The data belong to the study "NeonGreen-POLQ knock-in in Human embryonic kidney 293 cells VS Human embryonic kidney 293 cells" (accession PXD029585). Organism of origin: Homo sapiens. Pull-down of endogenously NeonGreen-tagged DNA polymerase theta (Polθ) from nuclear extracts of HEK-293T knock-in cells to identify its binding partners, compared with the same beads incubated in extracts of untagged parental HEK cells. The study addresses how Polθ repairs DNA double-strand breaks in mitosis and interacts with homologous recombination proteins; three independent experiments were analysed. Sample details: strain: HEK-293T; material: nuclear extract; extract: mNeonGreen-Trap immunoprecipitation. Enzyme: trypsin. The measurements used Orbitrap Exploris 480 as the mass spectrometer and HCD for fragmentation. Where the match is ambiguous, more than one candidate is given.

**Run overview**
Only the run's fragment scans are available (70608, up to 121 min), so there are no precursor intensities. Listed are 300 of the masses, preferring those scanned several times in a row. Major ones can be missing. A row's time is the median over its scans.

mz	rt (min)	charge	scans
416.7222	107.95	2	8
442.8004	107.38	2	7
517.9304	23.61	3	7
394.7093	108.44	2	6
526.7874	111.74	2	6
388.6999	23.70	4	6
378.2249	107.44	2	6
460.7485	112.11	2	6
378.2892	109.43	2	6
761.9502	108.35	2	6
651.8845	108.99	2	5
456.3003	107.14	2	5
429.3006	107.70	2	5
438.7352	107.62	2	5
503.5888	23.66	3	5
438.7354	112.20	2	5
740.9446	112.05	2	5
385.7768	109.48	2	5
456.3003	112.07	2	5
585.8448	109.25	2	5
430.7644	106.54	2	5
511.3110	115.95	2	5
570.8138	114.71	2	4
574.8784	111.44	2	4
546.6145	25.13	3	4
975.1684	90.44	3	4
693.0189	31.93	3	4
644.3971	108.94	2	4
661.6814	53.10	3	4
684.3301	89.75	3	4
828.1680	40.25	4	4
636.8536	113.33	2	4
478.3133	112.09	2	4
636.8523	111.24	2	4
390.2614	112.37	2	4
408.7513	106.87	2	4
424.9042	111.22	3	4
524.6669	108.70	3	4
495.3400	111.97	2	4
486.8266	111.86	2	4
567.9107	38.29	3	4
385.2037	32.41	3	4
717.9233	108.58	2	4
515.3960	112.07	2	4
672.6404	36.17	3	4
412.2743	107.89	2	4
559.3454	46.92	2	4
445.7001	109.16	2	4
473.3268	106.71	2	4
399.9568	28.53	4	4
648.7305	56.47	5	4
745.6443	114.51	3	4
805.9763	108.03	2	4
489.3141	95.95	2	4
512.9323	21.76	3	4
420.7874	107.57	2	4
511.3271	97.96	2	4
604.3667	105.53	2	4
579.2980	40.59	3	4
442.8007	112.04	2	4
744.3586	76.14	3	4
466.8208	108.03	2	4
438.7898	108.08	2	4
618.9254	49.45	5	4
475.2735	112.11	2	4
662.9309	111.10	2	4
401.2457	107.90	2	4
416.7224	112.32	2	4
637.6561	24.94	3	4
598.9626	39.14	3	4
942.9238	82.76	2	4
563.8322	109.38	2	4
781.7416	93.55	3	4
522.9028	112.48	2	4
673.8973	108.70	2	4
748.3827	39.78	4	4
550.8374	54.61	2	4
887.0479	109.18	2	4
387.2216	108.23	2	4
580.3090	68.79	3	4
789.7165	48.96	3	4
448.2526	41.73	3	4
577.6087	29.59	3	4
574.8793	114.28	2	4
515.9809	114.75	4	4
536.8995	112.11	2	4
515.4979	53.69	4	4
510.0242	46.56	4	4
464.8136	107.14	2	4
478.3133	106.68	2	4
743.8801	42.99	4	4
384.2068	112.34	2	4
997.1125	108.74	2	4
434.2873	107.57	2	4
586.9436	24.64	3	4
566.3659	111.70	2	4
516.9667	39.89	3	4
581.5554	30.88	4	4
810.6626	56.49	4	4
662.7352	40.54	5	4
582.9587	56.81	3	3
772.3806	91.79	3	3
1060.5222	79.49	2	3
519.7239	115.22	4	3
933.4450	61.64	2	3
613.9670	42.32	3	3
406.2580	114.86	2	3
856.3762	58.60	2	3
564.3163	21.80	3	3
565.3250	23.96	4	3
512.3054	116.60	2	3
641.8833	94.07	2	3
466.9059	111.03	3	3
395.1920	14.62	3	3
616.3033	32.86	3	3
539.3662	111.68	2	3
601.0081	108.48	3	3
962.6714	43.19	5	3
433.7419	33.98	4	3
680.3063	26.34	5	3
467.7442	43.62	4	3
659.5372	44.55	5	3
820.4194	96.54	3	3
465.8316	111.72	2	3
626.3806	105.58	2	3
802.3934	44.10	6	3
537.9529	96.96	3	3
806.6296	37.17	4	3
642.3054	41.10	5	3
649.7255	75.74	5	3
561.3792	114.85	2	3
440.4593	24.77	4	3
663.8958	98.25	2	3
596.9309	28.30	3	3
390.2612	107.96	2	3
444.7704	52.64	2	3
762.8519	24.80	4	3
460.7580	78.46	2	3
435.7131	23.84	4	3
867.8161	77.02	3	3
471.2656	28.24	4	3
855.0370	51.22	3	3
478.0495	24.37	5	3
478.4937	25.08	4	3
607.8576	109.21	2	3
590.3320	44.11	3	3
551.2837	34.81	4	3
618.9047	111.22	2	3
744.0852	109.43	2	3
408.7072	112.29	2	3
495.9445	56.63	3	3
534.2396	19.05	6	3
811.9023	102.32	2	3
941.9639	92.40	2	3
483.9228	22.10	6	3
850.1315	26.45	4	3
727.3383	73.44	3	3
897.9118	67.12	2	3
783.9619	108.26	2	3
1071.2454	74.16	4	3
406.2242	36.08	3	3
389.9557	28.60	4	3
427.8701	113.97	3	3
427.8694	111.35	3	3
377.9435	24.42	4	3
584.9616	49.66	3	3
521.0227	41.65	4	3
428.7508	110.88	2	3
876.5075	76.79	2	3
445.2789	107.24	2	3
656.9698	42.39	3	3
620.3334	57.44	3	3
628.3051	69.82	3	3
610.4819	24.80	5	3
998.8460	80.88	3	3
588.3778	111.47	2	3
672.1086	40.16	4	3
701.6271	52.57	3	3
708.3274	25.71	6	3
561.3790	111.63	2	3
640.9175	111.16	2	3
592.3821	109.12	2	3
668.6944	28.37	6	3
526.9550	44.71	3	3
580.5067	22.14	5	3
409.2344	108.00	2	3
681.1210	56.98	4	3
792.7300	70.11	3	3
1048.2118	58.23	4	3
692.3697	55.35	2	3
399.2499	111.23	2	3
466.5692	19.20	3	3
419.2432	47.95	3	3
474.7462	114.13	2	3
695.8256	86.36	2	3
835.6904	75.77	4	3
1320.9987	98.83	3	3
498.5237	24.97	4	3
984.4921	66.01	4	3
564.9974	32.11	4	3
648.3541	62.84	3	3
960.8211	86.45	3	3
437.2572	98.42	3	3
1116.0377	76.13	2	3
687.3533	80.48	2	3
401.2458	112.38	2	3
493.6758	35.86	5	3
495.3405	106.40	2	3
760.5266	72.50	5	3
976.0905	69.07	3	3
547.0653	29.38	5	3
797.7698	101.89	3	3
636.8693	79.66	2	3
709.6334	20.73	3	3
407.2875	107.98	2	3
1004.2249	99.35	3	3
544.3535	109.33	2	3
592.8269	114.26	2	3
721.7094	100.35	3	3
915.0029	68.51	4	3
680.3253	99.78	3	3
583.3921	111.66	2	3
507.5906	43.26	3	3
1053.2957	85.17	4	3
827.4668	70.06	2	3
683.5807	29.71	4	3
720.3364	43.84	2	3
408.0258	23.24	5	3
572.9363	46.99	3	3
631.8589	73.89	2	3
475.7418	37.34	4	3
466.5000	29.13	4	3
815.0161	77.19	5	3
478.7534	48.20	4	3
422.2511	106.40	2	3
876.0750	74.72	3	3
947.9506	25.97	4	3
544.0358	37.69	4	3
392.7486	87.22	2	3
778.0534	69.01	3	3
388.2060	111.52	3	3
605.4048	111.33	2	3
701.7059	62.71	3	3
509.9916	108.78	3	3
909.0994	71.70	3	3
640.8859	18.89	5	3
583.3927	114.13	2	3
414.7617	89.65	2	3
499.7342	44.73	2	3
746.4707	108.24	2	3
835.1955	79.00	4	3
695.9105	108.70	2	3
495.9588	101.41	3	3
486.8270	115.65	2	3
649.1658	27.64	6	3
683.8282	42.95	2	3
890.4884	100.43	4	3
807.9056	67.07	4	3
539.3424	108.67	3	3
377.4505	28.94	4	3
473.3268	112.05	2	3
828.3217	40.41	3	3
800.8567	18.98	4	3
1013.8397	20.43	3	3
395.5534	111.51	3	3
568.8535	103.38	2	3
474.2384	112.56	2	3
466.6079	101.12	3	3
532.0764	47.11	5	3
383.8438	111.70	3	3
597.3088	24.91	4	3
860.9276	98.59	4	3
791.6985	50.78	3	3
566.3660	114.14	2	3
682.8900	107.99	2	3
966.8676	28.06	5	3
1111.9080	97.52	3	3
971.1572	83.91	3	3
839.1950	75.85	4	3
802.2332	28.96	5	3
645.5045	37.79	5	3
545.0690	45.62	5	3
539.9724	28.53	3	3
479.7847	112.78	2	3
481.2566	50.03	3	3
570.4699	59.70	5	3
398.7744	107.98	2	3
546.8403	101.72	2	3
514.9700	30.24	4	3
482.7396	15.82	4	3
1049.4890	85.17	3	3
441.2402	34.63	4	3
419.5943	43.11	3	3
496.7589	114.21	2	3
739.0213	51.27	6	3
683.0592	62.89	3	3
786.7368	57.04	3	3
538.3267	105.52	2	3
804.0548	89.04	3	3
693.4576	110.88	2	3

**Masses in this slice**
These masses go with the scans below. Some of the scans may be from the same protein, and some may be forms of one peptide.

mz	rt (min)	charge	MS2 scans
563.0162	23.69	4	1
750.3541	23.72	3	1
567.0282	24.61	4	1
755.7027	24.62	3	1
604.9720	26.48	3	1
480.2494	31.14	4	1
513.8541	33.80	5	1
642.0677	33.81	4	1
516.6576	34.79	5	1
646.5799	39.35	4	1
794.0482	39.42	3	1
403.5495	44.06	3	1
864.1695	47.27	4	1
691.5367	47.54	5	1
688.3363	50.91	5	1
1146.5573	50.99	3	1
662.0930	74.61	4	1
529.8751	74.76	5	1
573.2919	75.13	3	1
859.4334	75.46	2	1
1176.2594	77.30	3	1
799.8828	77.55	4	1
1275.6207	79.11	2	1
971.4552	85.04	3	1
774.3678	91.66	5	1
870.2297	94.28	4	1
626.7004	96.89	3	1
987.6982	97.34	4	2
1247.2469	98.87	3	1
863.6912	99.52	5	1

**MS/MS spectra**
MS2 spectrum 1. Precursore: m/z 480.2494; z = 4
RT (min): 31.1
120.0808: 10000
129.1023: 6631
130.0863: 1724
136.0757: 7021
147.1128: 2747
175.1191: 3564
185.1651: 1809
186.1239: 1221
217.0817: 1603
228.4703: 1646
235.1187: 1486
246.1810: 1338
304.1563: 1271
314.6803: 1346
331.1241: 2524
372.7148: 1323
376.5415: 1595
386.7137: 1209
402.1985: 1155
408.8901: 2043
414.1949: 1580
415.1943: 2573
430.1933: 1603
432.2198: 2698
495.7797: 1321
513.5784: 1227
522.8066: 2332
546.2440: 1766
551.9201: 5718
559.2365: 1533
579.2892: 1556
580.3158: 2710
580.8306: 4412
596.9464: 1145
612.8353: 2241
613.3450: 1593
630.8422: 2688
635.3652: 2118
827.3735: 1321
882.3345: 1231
Peak identities: y1 +K = 147.1128, y2 +V = 246.1810, y9^2 = 522.8066, y10^2 +D = 580.3158, y11^2 +T = 630.8422, b2 +TD = 217.0817, b3 +N = 331.1241, b4 +V = 430.1933, b5 +E = 559.2365, y1-H2O = 129.1023, y1-NH3 = 130.0863, a4 = 402.1985
Call: TDNVEVTDGENKEIKVK
Reliability: near certain, 99%
Source protein: PHD finger protein 3 (PHF3, Q92576)

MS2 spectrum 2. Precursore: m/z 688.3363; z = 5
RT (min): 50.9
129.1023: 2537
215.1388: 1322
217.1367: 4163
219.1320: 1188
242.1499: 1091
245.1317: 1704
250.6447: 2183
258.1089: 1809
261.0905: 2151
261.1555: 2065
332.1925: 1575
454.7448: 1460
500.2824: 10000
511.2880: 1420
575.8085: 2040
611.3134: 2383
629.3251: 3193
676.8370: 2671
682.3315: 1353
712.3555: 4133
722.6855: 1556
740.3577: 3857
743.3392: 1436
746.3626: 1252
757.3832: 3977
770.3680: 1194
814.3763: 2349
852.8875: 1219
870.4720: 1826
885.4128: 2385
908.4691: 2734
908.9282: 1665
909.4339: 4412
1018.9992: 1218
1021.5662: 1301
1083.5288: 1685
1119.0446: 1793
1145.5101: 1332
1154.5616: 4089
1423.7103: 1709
Peak identities: y2 +NK = 261.1555, y3 +A = 332.1925, y5 +PA = 500.2824, y5^2 = 250.6447, y6 +E = 629.3251, y7 +Q = 757.3832, y8 +I = 870.4720, b2 +IT = 215.1388, b8^2 = 454.7448, b9 +I = 1021.5662, b9^2 = 511.2880, b10^2 +E = 575.8085, b12^2 +SD = 676.8370, b13 +A = 1423.7103, b13^2 = 712.3555, b18^2 = 1018.9992, b19^2 +E = 1083.5288, b19^3 = 722.6855, b20^2 +A = 1119.0446, b20^3 = 746.3626, b21^2 +A = 1154.5616, y1-H2O = 129.1023, y6-H2O = 611.3134, y7-NH3 = 740.3577, internal-IQ = 242.1499, internal-EQ = 258.1089, internal-ME = 261.0905, internal-PMKEQE = 743.3392
Call: ITHKGEIEIESDAPMKEQEAAMEIQEPAANK
Reliability: near certain, 99%
Source protein: PHD finger protein 3 (PHF3, Q92576)

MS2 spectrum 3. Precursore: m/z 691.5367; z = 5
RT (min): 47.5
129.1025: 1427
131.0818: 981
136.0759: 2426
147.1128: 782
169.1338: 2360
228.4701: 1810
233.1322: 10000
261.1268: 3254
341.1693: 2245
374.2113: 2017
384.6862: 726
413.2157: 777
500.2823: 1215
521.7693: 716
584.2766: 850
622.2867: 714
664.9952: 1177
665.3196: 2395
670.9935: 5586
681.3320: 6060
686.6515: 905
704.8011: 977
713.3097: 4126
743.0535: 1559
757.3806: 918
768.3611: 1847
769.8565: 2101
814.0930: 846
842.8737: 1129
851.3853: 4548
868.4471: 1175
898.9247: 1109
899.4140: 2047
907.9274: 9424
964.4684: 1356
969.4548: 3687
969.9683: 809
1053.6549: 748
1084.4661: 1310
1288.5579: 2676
Peak identities: y1 +K = 147.1128, y2^2 +N = 131.0818, y5 +PAA = 500.2823, y7 +QE = 757.3806, b11^3 = 413.2157, y1-H2O = 129.1025
Call: ITHKGEIEIESDAPMKEQEAAM(+15.99)EIQEPAANK
Reliability: toss-up, 45%
Other contenders: ITHKGEIEIESDAPM(+15.99)KEQEAAMEIQEPAANK (long shot, 10%); another sequence or form (toss-up, 45%)
Localization is not certain.
Source protein: PHD finger protein 3 (PHF3, Q92576), if the peptide is right

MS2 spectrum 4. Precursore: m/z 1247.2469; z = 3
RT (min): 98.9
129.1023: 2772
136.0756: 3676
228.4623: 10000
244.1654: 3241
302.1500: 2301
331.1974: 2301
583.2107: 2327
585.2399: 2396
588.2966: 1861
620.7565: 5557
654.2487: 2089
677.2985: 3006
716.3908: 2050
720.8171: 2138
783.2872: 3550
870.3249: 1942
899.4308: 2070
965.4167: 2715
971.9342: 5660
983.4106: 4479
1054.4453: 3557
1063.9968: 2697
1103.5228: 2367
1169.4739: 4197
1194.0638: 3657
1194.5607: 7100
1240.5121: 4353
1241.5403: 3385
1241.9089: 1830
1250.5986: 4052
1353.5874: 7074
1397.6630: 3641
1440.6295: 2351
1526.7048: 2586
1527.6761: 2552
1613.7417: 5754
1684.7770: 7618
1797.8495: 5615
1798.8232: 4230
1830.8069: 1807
Peak identities: y2 +PK = 244.1654, y3 +S = 331.1974, y5 +QE = 588.2966, y6 +K = 716.3908, y9 +EEE = 1103.5228, y10 +F = 1250.5986, y11 +F = 1397.6630, y12 +E = 1526.7048, y13 +S = 1613.7417, y14 +A = 1684.7770, y15 +L = 1797.8495, y15^2 = 899.4308, y21^2 = 1194.0638, b5 = 583.2107, b6 +A = 654.2487, b7 +E = 783.2872, b8 +S = 870.3249, b9 +I = 983.4106, b10 +A = 1054.4453, b11 +D = 1169.4739, b11^2 = 585.2399, b12 +A = 1240.5121, b12^2 = 620.7565, b13 +L = 1353.5874, b13^2 = 677.2985, b14 +S = 1440.6295, b14^2 = 720.8171, b15 +S = 1527.6761, b19^2 = 971.9342, b21^2 +LA = 1063.9968, y1-H2O = 129.1023, y21^2 13C = 1194.5607
Call: HSDNEAESIADALSSTSNILASEFFEEEKQESPK
Reliability: near certain, 99%
Source protein: PHD finger protein 3 (PHF3, Q92576)

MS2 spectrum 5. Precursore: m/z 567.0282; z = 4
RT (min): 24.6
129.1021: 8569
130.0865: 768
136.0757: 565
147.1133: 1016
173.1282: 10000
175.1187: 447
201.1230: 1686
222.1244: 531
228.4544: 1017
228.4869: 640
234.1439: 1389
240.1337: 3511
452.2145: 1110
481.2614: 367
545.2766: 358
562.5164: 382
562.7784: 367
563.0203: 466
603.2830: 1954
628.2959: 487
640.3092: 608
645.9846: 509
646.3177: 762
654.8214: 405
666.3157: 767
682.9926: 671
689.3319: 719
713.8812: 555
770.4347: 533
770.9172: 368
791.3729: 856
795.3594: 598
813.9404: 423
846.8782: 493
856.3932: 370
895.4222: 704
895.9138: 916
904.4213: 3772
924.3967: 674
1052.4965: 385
Peak identities: y1 +K = 147.1133, y2 +S = 234.1439, y4 +SM = 452.2145, y6 +VD = 666.3157, y7 +E = 795.3594, y8 +E = 924.3967, y9 +K = 1052.4965, y11^2 +KQ = 654.8214, y14^2 +GSE = 791.3729, y16^2 +PE = 904.4213, y16^3 = 603.2830, y17^3 +K = 645.9846, b2 +SL = 201.1230, y1-H2O = 129.1021, y1-NH3 = 130.0865, y11-NH3^2 = 646.3177, y15-H2O^2 = 846.8782, y16-H2O^2 = 895.4222, y16-NH3^2 = 895.9138, a2 = 173.1282, parent-H2O^4 = 562.5164, parent-NH3^4 = 562.7784, internal-PEGSEK = 628.2959
Call: SLEKPEGSEKQKEEVDSMSK
Reliability: near certain, 99%
Source protein: PHD finger protein 3 (PHF3, Q92576)

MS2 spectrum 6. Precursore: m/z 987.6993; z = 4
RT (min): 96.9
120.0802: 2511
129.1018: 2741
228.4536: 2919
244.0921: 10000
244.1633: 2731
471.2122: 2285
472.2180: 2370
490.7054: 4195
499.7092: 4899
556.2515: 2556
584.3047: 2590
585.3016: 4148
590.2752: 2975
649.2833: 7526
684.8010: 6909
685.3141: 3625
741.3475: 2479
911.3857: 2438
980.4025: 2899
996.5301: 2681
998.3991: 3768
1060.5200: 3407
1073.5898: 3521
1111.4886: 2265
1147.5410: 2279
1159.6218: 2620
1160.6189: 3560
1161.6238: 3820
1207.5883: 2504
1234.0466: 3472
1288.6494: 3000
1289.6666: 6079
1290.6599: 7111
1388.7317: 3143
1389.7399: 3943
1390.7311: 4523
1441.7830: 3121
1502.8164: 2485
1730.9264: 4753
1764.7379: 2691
Peak identities: y2 +PK = 244.1633, y14 = 1764.7379, y21^2 = 1234.0466, b8 = 911.3857, b9 +S = 998.3991, b9^2 = 499.7092, b10 +I = 1111.4886, b10^2 = 556.2515, b12^2 +AD = 649.2833, b13^2 +A = 684.8010, b14^2 +L = 741.3475, y1-H2O = 129.1018, b9-H2O = 980.4025, b9-H2O^2 = 490.7054, imm F = 120.0802
Call: KHSDNEAESIADALSSTSNILASEFFEEEKQES(+79.97)PK
Reliability: toss-up, 50%
Other contenders: another sequence or form (toss-up, 50%)
Source protein: PHD finger protein 3 (PHF3, Q92576), if the peptide is right

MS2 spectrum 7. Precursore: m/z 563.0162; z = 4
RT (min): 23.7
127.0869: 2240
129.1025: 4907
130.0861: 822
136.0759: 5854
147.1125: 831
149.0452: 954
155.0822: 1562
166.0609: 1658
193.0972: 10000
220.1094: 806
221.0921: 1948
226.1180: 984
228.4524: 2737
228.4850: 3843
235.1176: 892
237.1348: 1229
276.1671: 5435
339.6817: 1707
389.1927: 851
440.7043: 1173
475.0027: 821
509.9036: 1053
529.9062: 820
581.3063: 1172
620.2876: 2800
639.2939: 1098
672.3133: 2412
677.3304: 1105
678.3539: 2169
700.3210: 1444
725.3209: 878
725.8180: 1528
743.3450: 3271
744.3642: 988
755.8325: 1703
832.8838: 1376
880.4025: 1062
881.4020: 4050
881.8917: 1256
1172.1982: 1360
Peak identities: y2 +TR = 276.1671, y6 = 672.3133, y7 +A = 743.3450, y8 +H = 880.4025, y8^2 = 440.7043, y13^2 = 700.3210, y14^3 +Q = 509.9036, y16^2 +PH = 881.4020, y18^3 +GP = 639.2939, b2 +GY = 221.0921, b16^2 = 832.8838, b18^3 +GH = 620.2876, y7-H2O = 725.3209, y14-NH3^2 = 755.8325, a2 = 193.0972, internal-GP-CO = 127.0869, internal-GP = 155.0822, internal-PH = 235.1176, internal-GPPH = 389.1927, imm Y = 136.0759
Call: GYLGPPHQGPPMHHASGHDTR
Reliability: near certain, 99%
Source protein: Cleavage stimulation factor subunit 2 tau variant (CSTF2T, Q9H0L4)

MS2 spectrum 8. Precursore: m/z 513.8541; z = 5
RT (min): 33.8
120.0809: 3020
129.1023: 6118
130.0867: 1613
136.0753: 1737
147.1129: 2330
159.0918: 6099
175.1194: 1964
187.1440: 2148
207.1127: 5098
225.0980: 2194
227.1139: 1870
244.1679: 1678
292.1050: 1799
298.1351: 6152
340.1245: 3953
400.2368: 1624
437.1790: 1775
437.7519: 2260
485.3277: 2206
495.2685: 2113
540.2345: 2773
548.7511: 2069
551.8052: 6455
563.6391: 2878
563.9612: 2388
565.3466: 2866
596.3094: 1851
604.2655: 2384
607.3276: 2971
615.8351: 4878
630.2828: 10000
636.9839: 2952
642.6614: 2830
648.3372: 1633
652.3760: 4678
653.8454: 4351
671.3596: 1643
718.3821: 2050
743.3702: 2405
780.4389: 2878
Peak identities: y1 +K = 147.1129, y7^2 = 437.7519, y8^2 +D = 495.2685, y9^2 +L = 551.8052, y10^2 +Q = 615.8351, y16^3 = 648.3372, b2 +HS = 225.0980, b3 +D = 340.1245, b4 +P = 437.1790, b9^2 = 540.2345, b10^2 +Q = 604.2655, y1-H2O = 129.1023, y1-NH3 = 130.0867, y10-NH3^2 = 607.3276, y11-NH3^2 = 671.3596, imm F = 120.0809, imm W = 159.0918
Call: HSDPWGRQDQQQLDRPFNRGK
Reliability: near certain, 99%
Source protein: PHD finger protein 3 (PHF3, Q92576)
Looks chimeric with: SRPSSDLNNSTLQSPAHLK (4+), giving y5 = 565.3466, b6 = 630.2828, y6 = 652.3760, b7 = 743.3702, y7 = 780.4389

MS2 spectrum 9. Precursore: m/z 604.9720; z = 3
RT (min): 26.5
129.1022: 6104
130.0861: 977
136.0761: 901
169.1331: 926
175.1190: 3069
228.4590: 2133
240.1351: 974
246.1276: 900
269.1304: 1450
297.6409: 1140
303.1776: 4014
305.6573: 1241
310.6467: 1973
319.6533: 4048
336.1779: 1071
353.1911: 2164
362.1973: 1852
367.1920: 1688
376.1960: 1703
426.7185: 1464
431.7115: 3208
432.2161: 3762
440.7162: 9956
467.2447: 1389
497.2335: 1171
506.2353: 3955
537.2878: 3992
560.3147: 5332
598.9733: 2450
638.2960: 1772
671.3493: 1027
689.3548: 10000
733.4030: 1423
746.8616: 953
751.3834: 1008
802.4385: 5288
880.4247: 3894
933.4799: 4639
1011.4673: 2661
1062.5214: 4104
Peak identities: y1 +R = 175.1190, y2 +Q = 303.1776, y3 +E = 432.2161, y4 +K = 560.3147, y5 +E = 689.3548, y6 +I = 802.4385, y7 +M = 933.4799, y7^2 = 467.2447, y8 +E = 1062.5214, b4^2 = 269.1304, b5 +T = 638.2960, b5^2 = 319.6533, b6 +I = 751.3834, b6^2 = 376.1960, b7 +E = 880.4247, b7^2 = 440.7162, b8 +M = 1011.4673, b8^2 = 506.2353, y5-H2O = 671.3493, y5-H2O^2 = 336.1779, b5-H2O^2 = 310.6467, b6-H2O^2 = 367.1920, b7-H2O^2 = 431.7115, b8-H2O^2 = 497.2335, b12-H2O^2 = 746.8616, parent-H2O^3 = 598.9733
Call: ENRHTIEMIEKEQR
Reliability: near certain, 99%
Source protein: PHD finger protein 3 (PHF3, Q92576)

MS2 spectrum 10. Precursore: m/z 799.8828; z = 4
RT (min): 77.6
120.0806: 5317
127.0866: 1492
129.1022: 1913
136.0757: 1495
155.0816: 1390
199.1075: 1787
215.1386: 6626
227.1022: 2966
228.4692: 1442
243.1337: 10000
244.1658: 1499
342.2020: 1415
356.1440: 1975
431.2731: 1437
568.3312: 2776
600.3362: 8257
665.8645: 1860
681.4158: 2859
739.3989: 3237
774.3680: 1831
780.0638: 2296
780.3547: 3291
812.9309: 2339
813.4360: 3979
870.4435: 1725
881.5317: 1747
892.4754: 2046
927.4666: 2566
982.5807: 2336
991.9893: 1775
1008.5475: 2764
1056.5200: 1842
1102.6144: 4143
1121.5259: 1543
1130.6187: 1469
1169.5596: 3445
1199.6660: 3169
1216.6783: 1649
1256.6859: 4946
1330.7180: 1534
Peak identities: y3 +KQR = 431.2731, y4 +H = 568.3312, y5 +L = 681.4158, y7 +TV = 881.5317, y8 +T = 982.5807, y10 +SF = 1216.6783, y11 +N = 1330.7180, y11^2 = 665.8645, y12^2 +F = 739.3989, y13^2 +F = 812.9309, y14^2 +D = 870.4435, y15^2 +N = 927.4666, y16^2 +E = 991.9893, y17^2 +E = 1056.5200, y19^2 +PE = 1169.5596, b2 +IE = 243.1337, b3 +V = 342.2020, y10-NH3^2 = 600.3362, a2 = 215.1386, internal-PE-CO = 199.1075, internal-PE = 227.1022, internal-PEE = 356.1440, imm F = 120.0806, y13^2 13C = 813.4360
Call: IEVSTEEAPEEENDFFNSFTTVLHKQR
Reliability: near certain, 99%
Source protein: PHD finger protein 3 (PHF3, Q92576)
Looks chimeric with: ELVGPPLAETVFTPK (2+), giving y2 = 244.1658, y8 = 892.4754, y10 = 1102.6144, y11 = 1199.6660, y12 = 1256.6859

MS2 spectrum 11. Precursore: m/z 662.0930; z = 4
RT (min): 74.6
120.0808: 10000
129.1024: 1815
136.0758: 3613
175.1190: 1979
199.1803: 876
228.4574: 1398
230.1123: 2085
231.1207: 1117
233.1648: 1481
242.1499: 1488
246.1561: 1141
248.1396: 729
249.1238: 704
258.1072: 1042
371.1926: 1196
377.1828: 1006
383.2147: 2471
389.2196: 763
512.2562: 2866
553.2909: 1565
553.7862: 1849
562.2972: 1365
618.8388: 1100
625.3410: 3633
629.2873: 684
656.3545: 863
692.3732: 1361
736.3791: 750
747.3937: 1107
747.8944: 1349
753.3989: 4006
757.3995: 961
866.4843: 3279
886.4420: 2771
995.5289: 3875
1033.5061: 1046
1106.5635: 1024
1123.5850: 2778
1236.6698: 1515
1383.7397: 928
Peak identities: y1 +R = 175.1190, y2 +A = 246.1561, y3 +H = 383.2147, y4 +E = 512.2562, y5 +L = 625.3410, y6 +Q = 753.3989, y7 +L = 866.4843, y8 +E = 995.5289, y9 +Q = 1123.5850, y9^2 = 562.2972, y10 +L = 1236.6698, y10^2 = 618.8388, y11 +F = 1383.7397, y11^2 = 692.3732, b5 = 656.3545, b6 +T = 757.3995, b7 +E = 886.4420, b8 +F = 1033.5061, y6-NH3 = 736.3791, y9-NH3 = 1106.5635, y9-H2O^2 = 553.2909, y9-NH3^2 = 553.7862, y12-H2O^2 = 747.3937, y12-NH3^2 = 747.8944, internal-TQ = 230.1123, internal-LQ = 242.1499, internal-FT = 249.1238, internal-QE = 258.1072, internal-LQE = 371.1926, internal-FTQ = 377.1828, internal-QFL = 389.2196, imm F = 120.0808, imm Y = 136.0758
Call: KHLNYTEFTQFLQELQLEHAR
Reliability: near certain, 99%
Source protein: Electrogenic aspartate/glutamate antiporter SLC25A12, mitochondrial (SLC25A12, O75746)

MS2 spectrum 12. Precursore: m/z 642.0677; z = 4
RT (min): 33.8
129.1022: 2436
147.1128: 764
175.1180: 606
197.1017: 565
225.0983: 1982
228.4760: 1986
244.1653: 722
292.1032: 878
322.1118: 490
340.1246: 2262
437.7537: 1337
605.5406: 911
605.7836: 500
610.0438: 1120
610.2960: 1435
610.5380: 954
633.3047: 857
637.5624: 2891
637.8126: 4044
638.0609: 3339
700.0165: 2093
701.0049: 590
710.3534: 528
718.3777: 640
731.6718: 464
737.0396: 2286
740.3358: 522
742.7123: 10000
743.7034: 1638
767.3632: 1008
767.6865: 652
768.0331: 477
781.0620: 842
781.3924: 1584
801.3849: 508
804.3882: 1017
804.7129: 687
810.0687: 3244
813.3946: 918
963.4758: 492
The same neutral mass as scan 8, in a different charge state and at about the same time. Shared peaks include that scan's b2, b3, y1 and y7^2.
Peak identities: y1 +K = 147.1128, y7^2 = 437.7537, y18^3 = 742.7123, y19^3 +D = 781.0620, y20^3 +S = 810.0687, b2 +HS = 225.0983, b3 +D = 340.1246, y1-H2O = 129.1022, y16-NH3^2 = 963.4758, b3-H2O = 322.1118, a2 = 197.1017, parent-H2O^4 = 637.5624, parent-NH3^4 = 637.8126, parent-NH3^4 13C = 638.0609, y19^3 13C = 781.3924
Call: HSDPWGRQDQQQLDRPFNRGK
Reliability: very likely, 90%
Source protein: PHD finger protein 3 (PHF3, Q92576)

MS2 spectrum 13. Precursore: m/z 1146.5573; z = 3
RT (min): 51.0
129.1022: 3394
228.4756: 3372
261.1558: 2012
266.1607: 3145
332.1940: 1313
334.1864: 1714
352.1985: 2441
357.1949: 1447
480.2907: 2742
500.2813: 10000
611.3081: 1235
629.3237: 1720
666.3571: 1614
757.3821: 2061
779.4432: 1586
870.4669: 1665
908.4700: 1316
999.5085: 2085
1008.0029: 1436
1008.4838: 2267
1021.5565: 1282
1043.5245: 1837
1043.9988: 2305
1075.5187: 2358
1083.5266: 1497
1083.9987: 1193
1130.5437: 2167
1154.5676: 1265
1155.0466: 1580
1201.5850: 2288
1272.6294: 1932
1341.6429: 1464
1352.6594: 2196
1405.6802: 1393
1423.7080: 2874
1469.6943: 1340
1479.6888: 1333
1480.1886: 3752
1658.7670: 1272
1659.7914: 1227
The same neutral mass as scan 2, at another charge and at about the same time. The peaks in common include that scan's b19^2, b21^2, y2, y3, y5, y6, y7 and y8.
Peak identities: y2 +NK = 261.1558, y3 +A = 332.1940, y5 +PA = 500.2813, y6 +E = 629.3237, y7 +Q = 757.3821, y8 +I = 870.4669, y9 +E = 999.5085, y10 +M = 1130.5437, y11 +A = 1201.5850, y12 +A = 1272.6294, y15 +EQE = 1658.7670, y27^2 = 1479.6888, b3 +ITH = 352.1985, b4 +K = 480.2907, b6 +GE = 666.3571, b7 +I = 779.4432, b8 +E = 908.4700, b9 +I = 1021.5565, b12 +ESD = 1352.6594, b13 +A = 1423.7080, b19^2 = 1083.5266, b21^2 +AA = 1154.5676, b26^2 = 1469.6943, y1-H2O = 129.1022, y6-H2O = 611.3081, b3-H2O = 334.1864, b13-H2O = 1405.6802, internal-HK = 266.1607, internal-PMK = 357.1949, y27^2 13C = 1480.1886
Call: ITHKGEIEIESDAPMKEQEAAMEIQEPAANK
Reliability: near certain, 99%
Source protein: PHD finger protein 3 (PHF3, Q92576)

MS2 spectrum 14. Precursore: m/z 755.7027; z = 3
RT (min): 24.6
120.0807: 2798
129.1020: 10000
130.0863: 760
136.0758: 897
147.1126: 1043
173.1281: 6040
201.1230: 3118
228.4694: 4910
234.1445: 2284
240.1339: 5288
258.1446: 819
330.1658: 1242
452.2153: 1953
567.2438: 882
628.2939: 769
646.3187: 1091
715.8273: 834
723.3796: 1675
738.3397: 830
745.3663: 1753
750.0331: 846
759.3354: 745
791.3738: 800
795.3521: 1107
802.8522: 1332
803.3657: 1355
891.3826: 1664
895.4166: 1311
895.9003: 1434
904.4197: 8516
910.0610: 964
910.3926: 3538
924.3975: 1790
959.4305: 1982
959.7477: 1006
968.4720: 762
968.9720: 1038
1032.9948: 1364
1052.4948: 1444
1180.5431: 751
The same neutral mass as scan 5, in a different charge state and at about the same time. Shared peaks include that scan's y1, y2, y4, y7, y8, y9, y14^2 and y16^2.
Peak identities: y1 +K = 147.1126, y2 +S = 234.1445, y4 +SM = 452.2153, y5 +D = 567.2438, y7 +EV = 795.3521, y8 +E = 924.3975, y9 +K = 1052.4948, y10 +Q = 1180.5431, y14^2 = 791.3738, y16^2 +PE = 904.4197, y17^2 +K = 968.4720, y18^2 +E = 1032.9948, b2 +SL = 201.1230, b3 +E = 330.1658, y1-H2O = 129.1020, y1-NH3 = 130.0863, y11-NH3^2 = 646.3187, y16-H2O^2 = 895.4166, y16-NH3^2 = 895.9003, a2 = 173.1281, internal-EK-H2O = 240.1339, internal-EK = 258.1446, internal-PEGSEK = 628.2939, y17^2 13C = 968.9720
Call: SLEKPEGSEKQKEEVDSMSK
Reliability: near certain, 99%
Source protein: PHD finger protein 3 (PHF3, Q92576)

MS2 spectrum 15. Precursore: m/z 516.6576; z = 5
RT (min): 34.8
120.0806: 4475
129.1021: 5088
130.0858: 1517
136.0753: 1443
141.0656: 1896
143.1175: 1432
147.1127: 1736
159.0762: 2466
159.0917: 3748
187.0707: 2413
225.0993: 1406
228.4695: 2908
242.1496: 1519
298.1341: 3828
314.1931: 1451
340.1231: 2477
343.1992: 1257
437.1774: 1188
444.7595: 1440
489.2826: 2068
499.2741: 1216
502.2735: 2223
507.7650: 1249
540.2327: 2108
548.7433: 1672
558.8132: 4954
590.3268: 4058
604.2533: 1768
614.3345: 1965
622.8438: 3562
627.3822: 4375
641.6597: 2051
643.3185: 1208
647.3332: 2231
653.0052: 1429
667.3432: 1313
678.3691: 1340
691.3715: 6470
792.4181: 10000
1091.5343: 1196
Peak identities: y1 +K = 147.1127, y7^2 = 444.7595, y8^2 +D = 502.2735, y9^2 +L = 558.8132, y10^2 +Q = 622.8438, y16^3 = 653.0052, b2 +HS = 225.0993, b3 +D = 340.1231, b4 +P = 437.1774, b9^2 = 540.2327, y1-H2O = 129.1021, y1-NH3 = 130.0858, y10-NH3^2 = 614.3345, imm F = 120.0806, imm W = 159.0917
Call: HSDPWGRQDQQQLDR(+14.02)PFNRGK
Reliability: toss-up, 40%
Other contenders: HSDPWGRQDQQQLDRPFNR(+14.02)GK (toss-up, 40%); another sequence or form (long shot, 20%)
Localization is not certain.
Source protein: PHD finger protein 3 (PHF3, Q92576)

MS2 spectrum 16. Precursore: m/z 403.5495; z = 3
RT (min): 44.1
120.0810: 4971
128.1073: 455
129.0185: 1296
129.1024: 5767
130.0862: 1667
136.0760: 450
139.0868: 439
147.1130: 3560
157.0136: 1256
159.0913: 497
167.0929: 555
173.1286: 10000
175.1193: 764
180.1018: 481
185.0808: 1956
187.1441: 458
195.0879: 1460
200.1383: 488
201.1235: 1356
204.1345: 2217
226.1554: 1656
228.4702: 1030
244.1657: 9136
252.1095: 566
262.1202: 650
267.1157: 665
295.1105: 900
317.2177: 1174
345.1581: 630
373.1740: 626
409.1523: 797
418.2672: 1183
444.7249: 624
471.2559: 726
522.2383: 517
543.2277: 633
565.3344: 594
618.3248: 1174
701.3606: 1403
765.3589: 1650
Peak identities: y1 +K = 147.1130, y2 +P = 244.1657, y3^2 +D = 180.1018, b2 +SI = 201.1235, y1-H2O = 129.1024, y1-NH3 = 130.0862, y2-H2O = 226.1554, a2 = 173.1286, internal-FN = 262.1202, internal-M(+15.99)F-CO = 267.1157, internal-M(+15.99)F = 295.1105, internal-M(+15.99)FN = 409.1523, internal-NLKD = 471.2559, internal-IM(+15.99)FN = 522.2383, imm F = 120.0810
Call: SIM(+15.99)FNLKDPK
Reliability: toss-up, 45%
Other contenders: SLM(+15.99)FNLKDPK (toss-up, 45%)
These differ only by I and L, which have the same mass.
Source protein: PHD finger protein 3 (PHF3, Q92576) (or a close relative)
Looks chimeric with: GHGFSGTFTLGK (3+), giving b2 = 195.0879, y2 = 204.1345, b3 = 252.1095, y3 = 317.2177, y4 = 418.2672, b6 = 543.2277, y5 = 565.3344

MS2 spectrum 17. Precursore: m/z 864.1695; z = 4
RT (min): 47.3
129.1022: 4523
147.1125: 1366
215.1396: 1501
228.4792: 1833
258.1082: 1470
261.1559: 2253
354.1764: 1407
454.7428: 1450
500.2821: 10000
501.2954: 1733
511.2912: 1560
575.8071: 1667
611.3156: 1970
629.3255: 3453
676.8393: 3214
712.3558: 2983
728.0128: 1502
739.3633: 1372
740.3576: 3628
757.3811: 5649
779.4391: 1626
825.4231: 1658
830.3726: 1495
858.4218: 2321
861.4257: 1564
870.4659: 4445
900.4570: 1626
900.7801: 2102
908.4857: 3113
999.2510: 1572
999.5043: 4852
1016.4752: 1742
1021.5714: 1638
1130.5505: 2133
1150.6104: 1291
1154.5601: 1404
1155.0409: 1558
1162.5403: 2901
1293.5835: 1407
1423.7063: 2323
Against scan 13, the neutral mass is about 16.00 Da heavier. Recurring here: scan 13's b13, y2, y5, y6, y7, y8, y9 and y10.
Peak identities: y1 +K = 147.1125, y2 +N = 261.1559, y5 +PAA = 500.2821, y6 +E = 629.3255, y7 +Q = 757.3811, y8 +I = 870.4659, y9 +E = 999.5043, y10 +M = 1130.5505, b2 +IT = 215.1396, b7 = 779.4391, b8 +E = 908.4857, b8^2 = 454.7428, b9 +I = 1021.5714, b9^2 = 511.2912, b10 +E = 1150.6104, b10^2 = 575.8071, b12^2 +SD = 676.8393, b13 +A = 1423.7063, b13^2 = 712.3558, b19^3 = 728.0128, y1-H2O = 129.1022, y6-H2O = 611.3156, y7-H2O = 739.3633, y7-NH3 = 740.3576, internal-EQ = 258.1082, internal-PAAN = 354.1764
Call: ITHKGEIEIESDAPM(+15.99)KEQEAAMEIQEPAANK
Reliability: very likely, 90%
Other contenders: ITHKGEIEIESDAPMKEQEAAM(+15.99)EIQEPAANK (long shot, 5%)
Localization is not certain.
Source protein: PHD finger protein 3 (PHF3, Q92576)

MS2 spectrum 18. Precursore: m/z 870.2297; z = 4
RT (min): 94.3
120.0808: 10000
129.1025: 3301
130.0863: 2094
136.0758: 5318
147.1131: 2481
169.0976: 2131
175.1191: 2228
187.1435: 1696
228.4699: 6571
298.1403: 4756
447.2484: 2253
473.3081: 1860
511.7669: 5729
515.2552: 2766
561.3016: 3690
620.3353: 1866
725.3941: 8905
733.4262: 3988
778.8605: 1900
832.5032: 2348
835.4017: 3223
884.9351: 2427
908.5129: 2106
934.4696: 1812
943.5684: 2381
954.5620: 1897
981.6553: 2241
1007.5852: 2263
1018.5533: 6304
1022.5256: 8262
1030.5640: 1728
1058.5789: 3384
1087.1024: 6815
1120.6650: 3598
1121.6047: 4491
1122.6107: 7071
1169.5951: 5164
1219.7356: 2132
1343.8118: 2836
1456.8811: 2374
Peak identities: y1 +R = 175.1191, y8 = 981.6553, y11 +FTN = 1343.8118, y12 +I = 1456.8811, y20^2 = 1058.5789, y21^2 +G = 1087.1024, y22^2 +A = 1122.6107, b5 = 515.2552, b7 +PL = 725.3941, b9^2 +PA = 447.2484, b10 +E = 1022.5256, b10^2 = 511.7669, b11 +V = 1121.6047, b11^2 = 561.3016, b6-NH3^2 = 298.1403, internal-PA = 169.0976, imm F = 120.0808
Call: RDGSVPLPAEVLAGGCAGGSQVIFTNPLEIVK(+14.02)IR
Reliability: long shot, 20%
Other contenders: RDGSVPLPAEVLAGGCAGGSQVIFTNPLE(+14.02)IVKIR (long shot, 15%); another sequence or form (likely, 65%)
Localization is not certain.
Source protein: Electrogenic aspartate/glutamate antiporter SLC25A12, mitochondrial (SLC25A12, O75746), if the peptide is right

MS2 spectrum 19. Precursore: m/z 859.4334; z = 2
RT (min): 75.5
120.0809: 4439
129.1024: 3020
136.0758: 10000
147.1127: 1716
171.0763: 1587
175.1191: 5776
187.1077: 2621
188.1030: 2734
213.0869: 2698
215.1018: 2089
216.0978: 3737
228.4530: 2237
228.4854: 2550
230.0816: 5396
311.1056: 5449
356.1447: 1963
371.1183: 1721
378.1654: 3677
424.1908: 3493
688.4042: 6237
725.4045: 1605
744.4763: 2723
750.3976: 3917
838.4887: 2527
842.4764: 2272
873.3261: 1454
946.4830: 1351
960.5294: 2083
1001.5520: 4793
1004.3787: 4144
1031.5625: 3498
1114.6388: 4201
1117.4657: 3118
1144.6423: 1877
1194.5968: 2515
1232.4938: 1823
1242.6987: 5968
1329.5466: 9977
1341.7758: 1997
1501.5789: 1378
Peak identities: y1 +R = 175.1191, y8 = 960.5294, y9 +A = 1031.5625, y10 +L = 1144.6423, y13^2 +PEE = 750.3976
Call: MSPEELASKELAAWR
Reliability: very likely, 90%
Source protein: PHD finger protein 3 (PHF3, Q92576)
Looks chimeric with: DVYVQLYLQHLTAR (2+), giving b2 = 215.1018, b3 = 378.1654, y6 = 725.4045, y7 = 838.4887, y8 = 1001.5520, y9 = 1114.6388, y10 = 1242.6987

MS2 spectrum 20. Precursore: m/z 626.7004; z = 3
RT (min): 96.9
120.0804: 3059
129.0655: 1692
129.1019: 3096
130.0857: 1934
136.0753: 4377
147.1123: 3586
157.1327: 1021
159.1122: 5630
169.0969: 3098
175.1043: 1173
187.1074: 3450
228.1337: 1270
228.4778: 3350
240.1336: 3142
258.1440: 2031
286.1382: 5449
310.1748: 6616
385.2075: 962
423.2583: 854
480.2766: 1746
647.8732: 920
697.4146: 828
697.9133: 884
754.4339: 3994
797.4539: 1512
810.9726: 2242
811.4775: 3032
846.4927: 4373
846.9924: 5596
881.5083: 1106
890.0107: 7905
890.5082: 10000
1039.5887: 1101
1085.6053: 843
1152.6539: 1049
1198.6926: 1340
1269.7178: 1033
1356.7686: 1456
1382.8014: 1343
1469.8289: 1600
Peak identities: y1 +K = 147.1123, y2 +Y = 310.1748, y3 +L = 423.2583, y4 +G = 480.2766, y7 +GIF = 797.4539, y11^2 = 647.8732, y13^2 +NV = 754.4339, y14^2 +L = 810.9726, y15^2 +A = 846.4927, y16^2 +S = 890.0107, b2 +VS = 187.1074, b3 +A = 258.1440, b7 = 697.4146, y1-H2O = 129.1019, y1-NH3 = 130.0857, b2-H2O = 169.0969, b3-H2O = 240.1336, a2 = 159.1122, internal-LN = 228.1337, internal-DLG = 286.1382, imm F = 120.0804, imm Y = 136.0753, y14^2 13C = 811.4775, y15^2 13C = 846.9924, y16^2 13C = 890.5082
Call: VSALNVLRDLGIFGLYK
Reliability: near certain, 99%
Source protein: Electrogenic aspartate/glutamate antiporter SLC25A12, mitochondrial (SLC25A12, O75746)

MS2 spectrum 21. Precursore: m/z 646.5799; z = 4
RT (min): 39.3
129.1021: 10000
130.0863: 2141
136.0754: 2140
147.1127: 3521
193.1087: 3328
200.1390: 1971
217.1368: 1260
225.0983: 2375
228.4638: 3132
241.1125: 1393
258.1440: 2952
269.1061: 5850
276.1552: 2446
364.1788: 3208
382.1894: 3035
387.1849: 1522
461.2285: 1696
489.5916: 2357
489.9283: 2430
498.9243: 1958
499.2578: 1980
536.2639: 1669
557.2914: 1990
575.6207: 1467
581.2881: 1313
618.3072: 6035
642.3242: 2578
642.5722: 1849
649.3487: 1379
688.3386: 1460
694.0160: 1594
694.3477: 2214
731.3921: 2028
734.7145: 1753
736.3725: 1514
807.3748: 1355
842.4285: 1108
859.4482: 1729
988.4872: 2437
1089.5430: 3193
Peak identities: y1 +K = 147.1127, y2 +E = 276.1552, y5 +NVE = 618.3072, y6 +I = 731.3921, y7 +Q = 859.4482, y8 +E = 988.4872, y9 +T = 1089.5430, y19^3 = 734.7145, b2 +HM = 269.1061, b3 +L = 382.1894, b5 +PG = 536.2639, b6 +L = 649.3487, b7 +S = 736.3725, b12^3 = 461.2285, b13^3 +L = 498.9243, b15^3 +TE = 575.6207, b18^3 +QIN = 694.0160, y1-H2O = 129.1021, y1-NH3 = 130.0863, y2-H2O = 258.1440, y3-H2O = 387.1849, y7-NH3 = 842.4285, b3-H2O = 364.1788, a2 = 241.1125, parent-NH3^4 = 642.3242, internal-SH = 225.0983, b13^3 13C = 499.2578, parent-NH3^4 13C = 642.5722, b18^3 13C = 694.3477
Call: HMLPGLSHNKEHLTEQINVEEK
Reliability: near certain, 99%
Source protein: PHD finger protein 3 (PHF3, Q92576)

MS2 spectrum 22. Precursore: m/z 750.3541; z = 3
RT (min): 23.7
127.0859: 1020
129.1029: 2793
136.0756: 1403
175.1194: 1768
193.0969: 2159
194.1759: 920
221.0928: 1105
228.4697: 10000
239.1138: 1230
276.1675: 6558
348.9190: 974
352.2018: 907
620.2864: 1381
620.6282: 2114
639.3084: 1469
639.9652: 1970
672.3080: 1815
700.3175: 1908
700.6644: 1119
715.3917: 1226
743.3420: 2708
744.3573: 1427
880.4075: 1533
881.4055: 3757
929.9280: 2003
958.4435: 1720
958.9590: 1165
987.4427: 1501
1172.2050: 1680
Same neutral mass as scan 7, at another charge and at about the same time. Shared peaks include scan 7's b2, y2, y6, y7, y8, y13^2 and y16^2.
Peak identities: y1 +R = 175.1194, y2 +T = 276.1675, y6 = 672.3080, y7 +A = 743.3420, y8 +H = 880.4075, y13^2 = 700.3175, y16^2 +PHQ = 881.4055, y18^2 +GP = 958.4435, b2 +GY = 221.0928, b18^2 = 929.9280, b19^2 +D = 987.4427, a2 = 193.0969, parent-H2O^3 = 744.3573, imm Y = 136.0756
Call: GYLGPPHQGPPMHHASGHDTR
Reliability: near certain, 99%
Source protein: Cleavage stimulation factor subunit 2 tau variant (CSTF2T, Q9H0L4)

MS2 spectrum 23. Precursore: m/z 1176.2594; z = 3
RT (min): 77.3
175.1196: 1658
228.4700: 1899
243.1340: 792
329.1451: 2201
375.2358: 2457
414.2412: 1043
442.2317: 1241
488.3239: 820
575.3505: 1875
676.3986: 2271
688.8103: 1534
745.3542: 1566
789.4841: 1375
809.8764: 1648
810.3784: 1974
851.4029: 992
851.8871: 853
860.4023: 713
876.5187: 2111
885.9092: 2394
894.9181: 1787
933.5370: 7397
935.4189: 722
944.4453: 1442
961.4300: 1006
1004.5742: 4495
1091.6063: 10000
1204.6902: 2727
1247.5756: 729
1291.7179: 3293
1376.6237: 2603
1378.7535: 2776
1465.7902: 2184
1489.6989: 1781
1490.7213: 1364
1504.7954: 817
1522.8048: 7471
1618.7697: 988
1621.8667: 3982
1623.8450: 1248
Peak identities: y1 +R = 175.1196, y3 +SL = 375.2358, y4 +L = 488.3239, y5 +S = 575.3505, y6 +T = 676.3986, y7 +L = 789.4841, y8 +S = 876.5187, y9 +G = 933.5370, y10 +A = 1004.5742, y11 +S = 1091.6063, y12 +I = 1204.6902, y13 +S = 1291.7179, y14 +S = 1378.7535, y15 +S = 1465.7902, y16 +G = 1522.8048, y17 +V = 1621.8667, b3 +VDN = 329.1451, b4 +I = 442.2317, b12 = 1247.5756, b13 +E = 1376.6237, b13^2 = 688.8103, b14 +I = 1489.6989, b14^2 = 745.3542, b15^2 +E = 809.8764, b16^2 +T = 860.4023, y16-H2O = 1504.7954, b16-H2O^2 = 851.4029, b16-NH3^2 = 851.8871, b17-H2O^2 = 894.9181, b18-H2O^2 = 944.4453, internal-EI = 243.1340, b15^2 13C = 810.3784
Call: VDNISESTDKSAEIETSVVGSSSISAGSLTSLSLR
Reliability: near certain, 99%
Source protein: PHD finger protein 3 (PHF3, Q92576)

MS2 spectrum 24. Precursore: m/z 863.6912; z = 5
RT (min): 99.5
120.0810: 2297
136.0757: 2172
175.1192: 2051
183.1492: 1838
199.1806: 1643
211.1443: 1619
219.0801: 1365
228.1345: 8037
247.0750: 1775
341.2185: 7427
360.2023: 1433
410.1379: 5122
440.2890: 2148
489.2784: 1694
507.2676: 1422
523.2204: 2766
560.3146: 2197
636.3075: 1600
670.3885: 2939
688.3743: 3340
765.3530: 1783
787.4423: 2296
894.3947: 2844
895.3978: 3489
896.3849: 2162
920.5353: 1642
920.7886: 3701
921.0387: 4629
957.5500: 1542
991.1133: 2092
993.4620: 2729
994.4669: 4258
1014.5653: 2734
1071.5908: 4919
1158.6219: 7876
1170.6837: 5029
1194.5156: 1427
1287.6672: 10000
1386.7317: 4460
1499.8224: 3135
Peak identities: y1 +R = 175.1192, y18^2 = 991.1133, y21^2 +PFD = 1170.6837, b2 +DM = 247.0750, b3 +Y = 410.1379, b4 +L = 523.2204, b5 +I = 636.3075, a2 = 219.0801, internal-NLL = 341.2185, imm F = 120.0810, imm Y = 136.0757
Call: DMYLIPLGATDKIPHPLVPFDGPGLELHRPNLLLGLIIR
Reliability: toss-up, 60%
Other contenders: another sequence or form (toss-up, 40%)
Source protein: PHD finger protein 3 (PHF3, Q92576), if the peptide is right
Looks chimeric with: LLEEMDQEFGVSTLVEEEFGQR (3+), giving y3 = 360.2023, y4 = 507.2676, y6 = 765.3530, y7 = 894.3947, y8 = 993.4620

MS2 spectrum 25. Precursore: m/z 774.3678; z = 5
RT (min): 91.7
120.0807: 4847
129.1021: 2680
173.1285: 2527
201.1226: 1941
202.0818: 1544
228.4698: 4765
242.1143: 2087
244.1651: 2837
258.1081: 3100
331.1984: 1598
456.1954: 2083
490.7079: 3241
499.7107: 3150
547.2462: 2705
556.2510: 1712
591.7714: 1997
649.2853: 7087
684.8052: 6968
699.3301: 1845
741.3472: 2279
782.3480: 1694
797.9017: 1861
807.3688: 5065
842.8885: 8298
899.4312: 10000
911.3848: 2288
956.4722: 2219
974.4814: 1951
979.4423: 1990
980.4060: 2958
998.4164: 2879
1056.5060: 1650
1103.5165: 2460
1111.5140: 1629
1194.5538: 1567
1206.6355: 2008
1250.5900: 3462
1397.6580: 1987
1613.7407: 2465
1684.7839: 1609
Relative to scan 4, this peptide measures about 128.08 Da heavier. Recurring here: that scan's y2, y3, y9, y10, y11, y13, y14 and y15^2. Shifted by that mass, divided by the ion's charge: that scan's b6 to 782.3480 (b7 here), b7 to 911.3848 (b8 here), b8 to 998.4164 (b9 here), b9 to 1111.5140 (b10 here), b11^2 to 649.2853 (b12^2 here).
Peak identities: y2 +PK = 244.1651, y3 +S = 331.1984, y8 = 974.4814, y9 +E = 1103.5165, y10 +F = 1250.5900, y11 +F = 1397.6580, y11^2 = 699.3301, y13 +SE = 1613.7407, y13^2 = 807.3688, y14 +A = 1684.7839, y14^2 = 842.8885, y15^2 +L = 899.4312, y18^2 +SNI = 1056.5060, b7 = 782.3480, b8 +E = 911.3848, b8^2 = 456.1954, b9 +S = 998.4164, b9^2 = 499.7107, b10 +I = 1111.5140, b10^2 = 556.2510, b11^2 +A = 591.7714, b12^2 +D = 649.2853, b13^2 +A = 684.8052, b14^2 +L = 741.3472, b19^2 = 979.4423, y1-H2O = 129.1021, y8-H2O = 956.4722, b9-H2O = 980.4060, b9-H2O^2 = 490.7079, b10-H2O^2 = 547.2462, internal-SI-CO = 173.1285, internal-SI = 201.1226, internal-SN = 202.0818, internal-QE = 258.1081, imm F = 120.0807
Call: KHSDNEAESIADALSSTSNILASEFFEEEKQESPK
Reliability: near certain, 99%
Source protein: PHD finger protein 3 (PHF3, Q92576)

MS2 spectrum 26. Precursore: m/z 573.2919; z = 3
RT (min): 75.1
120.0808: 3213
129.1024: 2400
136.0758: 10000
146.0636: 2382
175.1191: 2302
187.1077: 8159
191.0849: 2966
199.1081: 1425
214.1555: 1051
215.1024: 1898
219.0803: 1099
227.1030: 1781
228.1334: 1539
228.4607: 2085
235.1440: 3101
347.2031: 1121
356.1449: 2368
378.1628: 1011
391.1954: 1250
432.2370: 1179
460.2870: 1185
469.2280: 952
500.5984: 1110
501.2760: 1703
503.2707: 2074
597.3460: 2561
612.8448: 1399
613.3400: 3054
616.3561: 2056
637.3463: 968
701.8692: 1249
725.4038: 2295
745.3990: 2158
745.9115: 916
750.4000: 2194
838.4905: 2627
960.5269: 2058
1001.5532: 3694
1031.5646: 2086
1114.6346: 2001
The same neutral mass as scan 19, at another charge and at about the same time. Recurring here: that scan's y1, y8, y9 and y13^2.
Peak identities: y1 +R = 175.1191, y3 +AW = 432.2370, y4 +A = 503.2707, y5 +L = 616.3561, y6 +E = 745.3990, y8 +SK = 960.5269, y9 +A = 1031.5646, y11^2 +EL = 637.3463, y12^2 +E = 701.8692, y13^2 +P = 750.4000, y13^3 = 500.5984, b2 +MS = 219.0803, a2 = 191.0849, internal-PEE = 356.1449, internal-PEEL = 469.2280
Call: MSPEELASKELAAWR
Reliability: near certain, 99%
Source protein: PHD finger protein 3 (PHF3, Q92576)
Looks chimeric with: DVYVQLYLQHLTAR (3+), giving b2 = 215.1024, y3 = 347.2031, y4 = 460.2870, y5 = 597.3460, y6 = 725.4038, y7 = 838.4905, y8 = 1001.5532, y9 = 1114.6346

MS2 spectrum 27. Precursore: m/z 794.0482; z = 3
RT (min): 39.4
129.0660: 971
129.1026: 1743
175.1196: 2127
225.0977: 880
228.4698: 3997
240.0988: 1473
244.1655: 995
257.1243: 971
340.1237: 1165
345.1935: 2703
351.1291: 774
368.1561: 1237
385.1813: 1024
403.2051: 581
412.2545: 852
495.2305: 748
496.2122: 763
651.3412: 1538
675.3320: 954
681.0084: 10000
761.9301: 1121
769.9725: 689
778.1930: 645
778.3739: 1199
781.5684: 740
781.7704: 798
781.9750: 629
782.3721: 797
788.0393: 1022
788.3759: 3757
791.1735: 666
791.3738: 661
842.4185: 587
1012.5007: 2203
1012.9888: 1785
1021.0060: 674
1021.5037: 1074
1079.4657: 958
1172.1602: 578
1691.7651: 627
Against scan 8, this peptide measures about 185.11 Da lighter. Recurring here: that scan's b2 and b3. Shifted by that mass, divided by the ion's charge: that scan's y7^2 to 345.1935 (y5^2 here).
Peak identities: y1 +R = 175.1196, y5^2 = 345.1935, y10^2 = 651.3412, y16^2 = 1021.0060, y16^3 = 681.0084, b2 +HS = 225.0977, b3 +D = 340.1237, b9 = 1079.4657, b14 = 1691.7651, y13-NH3^2 = 842.4185, y16-NH3^2 = 1012.5007, parent-H2O^3 = 788.0393, parent-NH3^3 = 788.3759, internal-QQQ = 385.1813, y16^2 13C = 1021.5037
Call: HSDPWGRQDQQQLDRPFNR
Reliability: very likely, 90%
Source protein: PHD finger protein 3 (PHF3, Q92576)

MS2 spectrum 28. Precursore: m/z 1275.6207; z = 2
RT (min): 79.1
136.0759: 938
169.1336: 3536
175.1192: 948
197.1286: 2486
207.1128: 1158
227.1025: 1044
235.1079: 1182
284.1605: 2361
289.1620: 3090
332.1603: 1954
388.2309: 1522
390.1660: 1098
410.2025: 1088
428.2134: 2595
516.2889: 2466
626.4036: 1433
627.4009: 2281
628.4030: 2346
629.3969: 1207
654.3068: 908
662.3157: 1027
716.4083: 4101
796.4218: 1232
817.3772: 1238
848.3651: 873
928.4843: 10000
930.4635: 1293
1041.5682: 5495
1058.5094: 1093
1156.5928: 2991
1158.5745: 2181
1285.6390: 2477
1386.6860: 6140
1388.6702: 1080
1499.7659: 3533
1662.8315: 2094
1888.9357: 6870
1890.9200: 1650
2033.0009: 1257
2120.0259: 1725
Peak identities: y1 +R = 175.1192, y3 +GG = 289.1620, y4 +V = 388.2309, y5 +Q = 516.2889, y7 +SI = 716.4083, y9 +PD = 928.4843, y10 +L = 1041.5682, y11 +D = 1156.5928, y12 +E = 1285.6390, y13 +T = 1386.6860, y14 +L = 1499.7659, y15 +Y = 1662.8315, y17 +PE = 1888.9357, y19 +GS = 2033.0009, y20 +S = 2120.0259, y22^2 +PV = 1158.5745, b2 +AY = 235.1079, b3 +P = 332.1603, b7 = 662.3157, a2 = 207.1128, internal-PV-CO = 169.1336, internal-PV = 197.1286, internal-PE = 227.1025, internal-PVS = 284.1605, internal-PEY = 390.1660, internal-PVSGS = 428.2134, imm Y = 136.0759
Call: AYPVSGSPEYLTEDLPDSIQVGGR
Reliability: near certain, 99%
Source protein: PHD finger protein 3 (PHF3, Q92576)

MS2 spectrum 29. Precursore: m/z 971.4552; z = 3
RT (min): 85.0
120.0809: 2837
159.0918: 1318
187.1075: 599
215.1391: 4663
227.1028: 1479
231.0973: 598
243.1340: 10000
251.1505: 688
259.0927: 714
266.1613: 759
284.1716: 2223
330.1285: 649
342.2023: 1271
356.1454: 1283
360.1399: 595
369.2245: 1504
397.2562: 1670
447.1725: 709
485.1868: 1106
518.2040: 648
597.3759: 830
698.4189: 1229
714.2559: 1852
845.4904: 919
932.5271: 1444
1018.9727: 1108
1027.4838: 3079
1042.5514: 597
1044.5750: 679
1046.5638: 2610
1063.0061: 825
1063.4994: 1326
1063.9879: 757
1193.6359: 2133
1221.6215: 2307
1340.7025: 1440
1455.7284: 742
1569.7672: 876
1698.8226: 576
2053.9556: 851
Against scan 10, the neutral mass is about 284.16 Da lighter. The peaks in common include that scan's b2 and b3. Moved by the same mass: scan 10's y4 to 284.1716 (y2 here), y5 to 397.2562 (y3 here), y7 to 597.3759 (y5 here), y8 to 698.4189 (y6 here), y10 to 932.5271 (y8 here).
Peak identities: y2 +HK = 284.1716, y3 +L = 397.2562, y5 +TV = 597.3759, y6 +T = 698.4189, y7 +F = 845.4904, y8 +S = 932.5271, y9 +N = 1046.5638, y10 +F = 1193.6359, y11 +F = 1340.7025, y12 +D = 1455.7284, y13 +N = 1569.7672, y14 +E = 1698.8226, y17 +PEE = 2053.9556, y17^2 = 1027.4838, y18^2 +A = 1063.0061, b2 +IE = 243.1340, b3 +V = 342.2023, y2-H2O = 266.1613, y17-NH3^2 = 1018.9727, a2 = 215.1391, internal-VS = 187.1075, internal-PE = 227.1028, internal-TE = 231.0973, internal-LH = 251.1505, internal-EE = 259.0927, internal-EEA = 330.1285, internal-PEE = 356.1454, internal-TEE = 360.1399, internal-STEE = 447.1725, internal-PEEE = 485.1868, internal-PEEEND = 714.2559, imm F = 120.0809, y18^2 13C = 1063.4994
Call: IEVSTEEAPEEENDFFNSFTTVLHK
Reliability: near certain, 99%
Source protein: PHD finger protein 3 (PHF3, Q92576)

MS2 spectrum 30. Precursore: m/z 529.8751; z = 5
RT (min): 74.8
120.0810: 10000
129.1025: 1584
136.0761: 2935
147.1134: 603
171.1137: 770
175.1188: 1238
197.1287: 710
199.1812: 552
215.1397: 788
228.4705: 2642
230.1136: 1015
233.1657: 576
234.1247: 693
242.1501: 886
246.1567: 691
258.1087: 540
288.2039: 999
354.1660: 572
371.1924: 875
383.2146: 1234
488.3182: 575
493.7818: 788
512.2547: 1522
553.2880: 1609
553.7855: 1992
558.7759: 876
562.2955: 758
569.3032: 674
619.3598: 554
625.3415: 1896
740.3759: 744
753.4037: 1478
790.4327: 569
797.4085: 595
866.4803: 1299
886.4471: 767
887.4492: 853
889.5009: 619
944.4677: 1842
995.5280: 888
The same neutral mass as scan 11, in a different charge state and at about the same time. The peaks in common include scan 11's y2, y3, y4, y5, y6, y7, y8 and y9^2.
Peak identities: y1 +R = 175.1188, y2 +A = 246.1567, y3 +H = 383.2146, y4 +E = 512.2547, y5 +L = 625.3415, y6 +Q = 753.4037, y7 +L = 866.4803, y8 +E = 995.5280, y9^2 +Q = 562.2955, b7 = 886.4471, y9-H2O^2 = 553.2880, y9-NH3^2 = 553.7855, b6-NH3 = 740.3759, b9-H2O^2 = 558.7759, internal-TQ = 230.1136, internal-LQ = 242.1501, internal-QE = 258.1087, internal-LQE = 371.1924, imm F = 120.0810, imm Y = 136.0761, b7 13C = 887.4492
Call: KHLNYTEFTQFLQELQLEHAR
Reliability: near certain, 99%
Source protein: Electrogenic aspartate/glutamate antiporter SLC25A12, mitochondrial (SLC25A12, O75746)

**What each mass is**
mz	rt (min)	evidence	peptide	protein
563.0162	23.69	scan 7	GYLGPPHQGPPMHHASGHDTR	CSTF2T
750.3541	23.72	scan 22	GYLGPPHQGPPMHHASGHDTR	CSTF2T
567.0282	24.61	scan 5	SLEKPEGSEKQKEEVDSMSK	PHF3
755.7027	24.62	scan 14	SLEKPEGSEKQKEEVDSMSK	PHF3
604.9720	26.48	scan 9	ENRHTIEMIEKEQR	PHF3
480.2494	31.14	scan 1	TDNVEVTDGENKEIKVK	PHF3
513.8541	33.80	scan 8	HSDPWGRQDQQQLDRPFNRGK	PHF3
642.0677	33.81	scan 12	HSDPWGRQDQQQLDRPFNRGK	PHF3
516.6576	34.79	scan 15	HSDPWGRQDQQQLDR(+14.02)PFNRGK (site uncertain)	PHF3
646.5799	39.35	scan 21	HMLPGLSHNKEHLTEQINVEEK	PHF3
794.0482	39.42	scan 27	HSDPWGRQDQQQLDRPFNR	PHF3
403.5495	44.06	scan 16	SIM(+15.99)FNLKDPK (I or L uncertain)	PHF3 (or a close relative)
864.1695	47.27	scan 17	ITHKGEIEIESDAPM(+15.99)KEQEAAMEIQEPAANK (site uncertain)	PHF3
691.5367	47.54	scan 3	ITHKGEIEIESDAPMKEQEAAM(+15.99)EIQEPAANK (only a guess)	PHF3, if the peptide is right
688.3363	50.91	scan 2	ITHKGEIEIESDAPMKEQEAAMEIQEPAANK	PHF3
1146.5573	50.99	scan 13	ITHKGEIEIESDAPMKEQEAAMEIQEPAANK	PHF3
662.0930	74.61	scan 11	KHLNYTEFTQFLQELQLEHAR	SLC25A12
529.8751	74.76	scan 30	KHLNYTEFTQFLQELQLEHAR	SLC25A12
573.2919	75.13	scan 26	MSPEELASKELAAWR	PHF3
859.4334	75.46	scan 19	MSPEELASKELAAWR	PHF3
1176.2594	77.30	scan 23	VDNISESTDKSAEIETSVVGSSSISAGSLTSLSLR	PHF3
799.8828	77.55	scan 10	IEVSTEEAPEEENDFFNSFTTVLHKQR	PHF3
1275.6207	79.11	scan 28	AYPVSGSPEYLTEDLPDSIQVGGR	PHF3
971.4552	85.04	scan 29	IEVSTEEAPEEENDFFNSFTTVLHK	PHF3
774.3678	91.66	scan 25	KHSDNEAESIADALSSTSNILASEFFEEEKQESPK	PHF3
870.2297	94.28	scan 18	RDGSVPLPAEVLAGGCAGGSQVIFTNPLEIVK(+14.02)IR (only a guess)	SLC25A12, if the peptide is right
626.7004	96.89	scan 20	VSALNVLRDLGIFGLYK	SLC25A12
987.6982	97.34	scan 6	KHSDNEAESIADALSSTSNILASEFFEEEKQES(+79.97)PK (only a guess)	PHF3, if the peptide is right
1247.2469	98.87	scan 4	HSDNEAESIADALSSTSNILASEFFEEEKQESPK	PHF3
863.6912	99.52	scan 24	DMYLIPLGATDKIPHPLVPFDGPGLELHRPNLLLGLIIR (uncertain)	PHF3, if the peptide is right

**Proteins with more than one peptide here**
- Scans 1, 2, 4, 5, 8, 9, 10, 12, 13, 14, 15, 16, 17, 19, 21, 23, 25, 26, 27, 28 and 29: 15 peptides of PHD finger protein 3 (PHF3, Q92576). These scans cover residues 983-992, 1013-1027, 1030-1043, 1053-1103, 1146-1180, 1225-1248, 1384-1410, 1510-1561, 1679-1700 and 1897-1917 of its 2039 residues. 1 of the peptides could also come from a close relative. Scans 3, 6 and 24 may belong here too.
- Scans 11, 20 and 30: 2 peptides of Electrogenic aspartate/glutamate antiporter SLC25A12, mitochondrial (SLC25A12, O75746). These scans cover residues 143-163 and 466-482 of its 678 residues. Scan 18 may belong here too.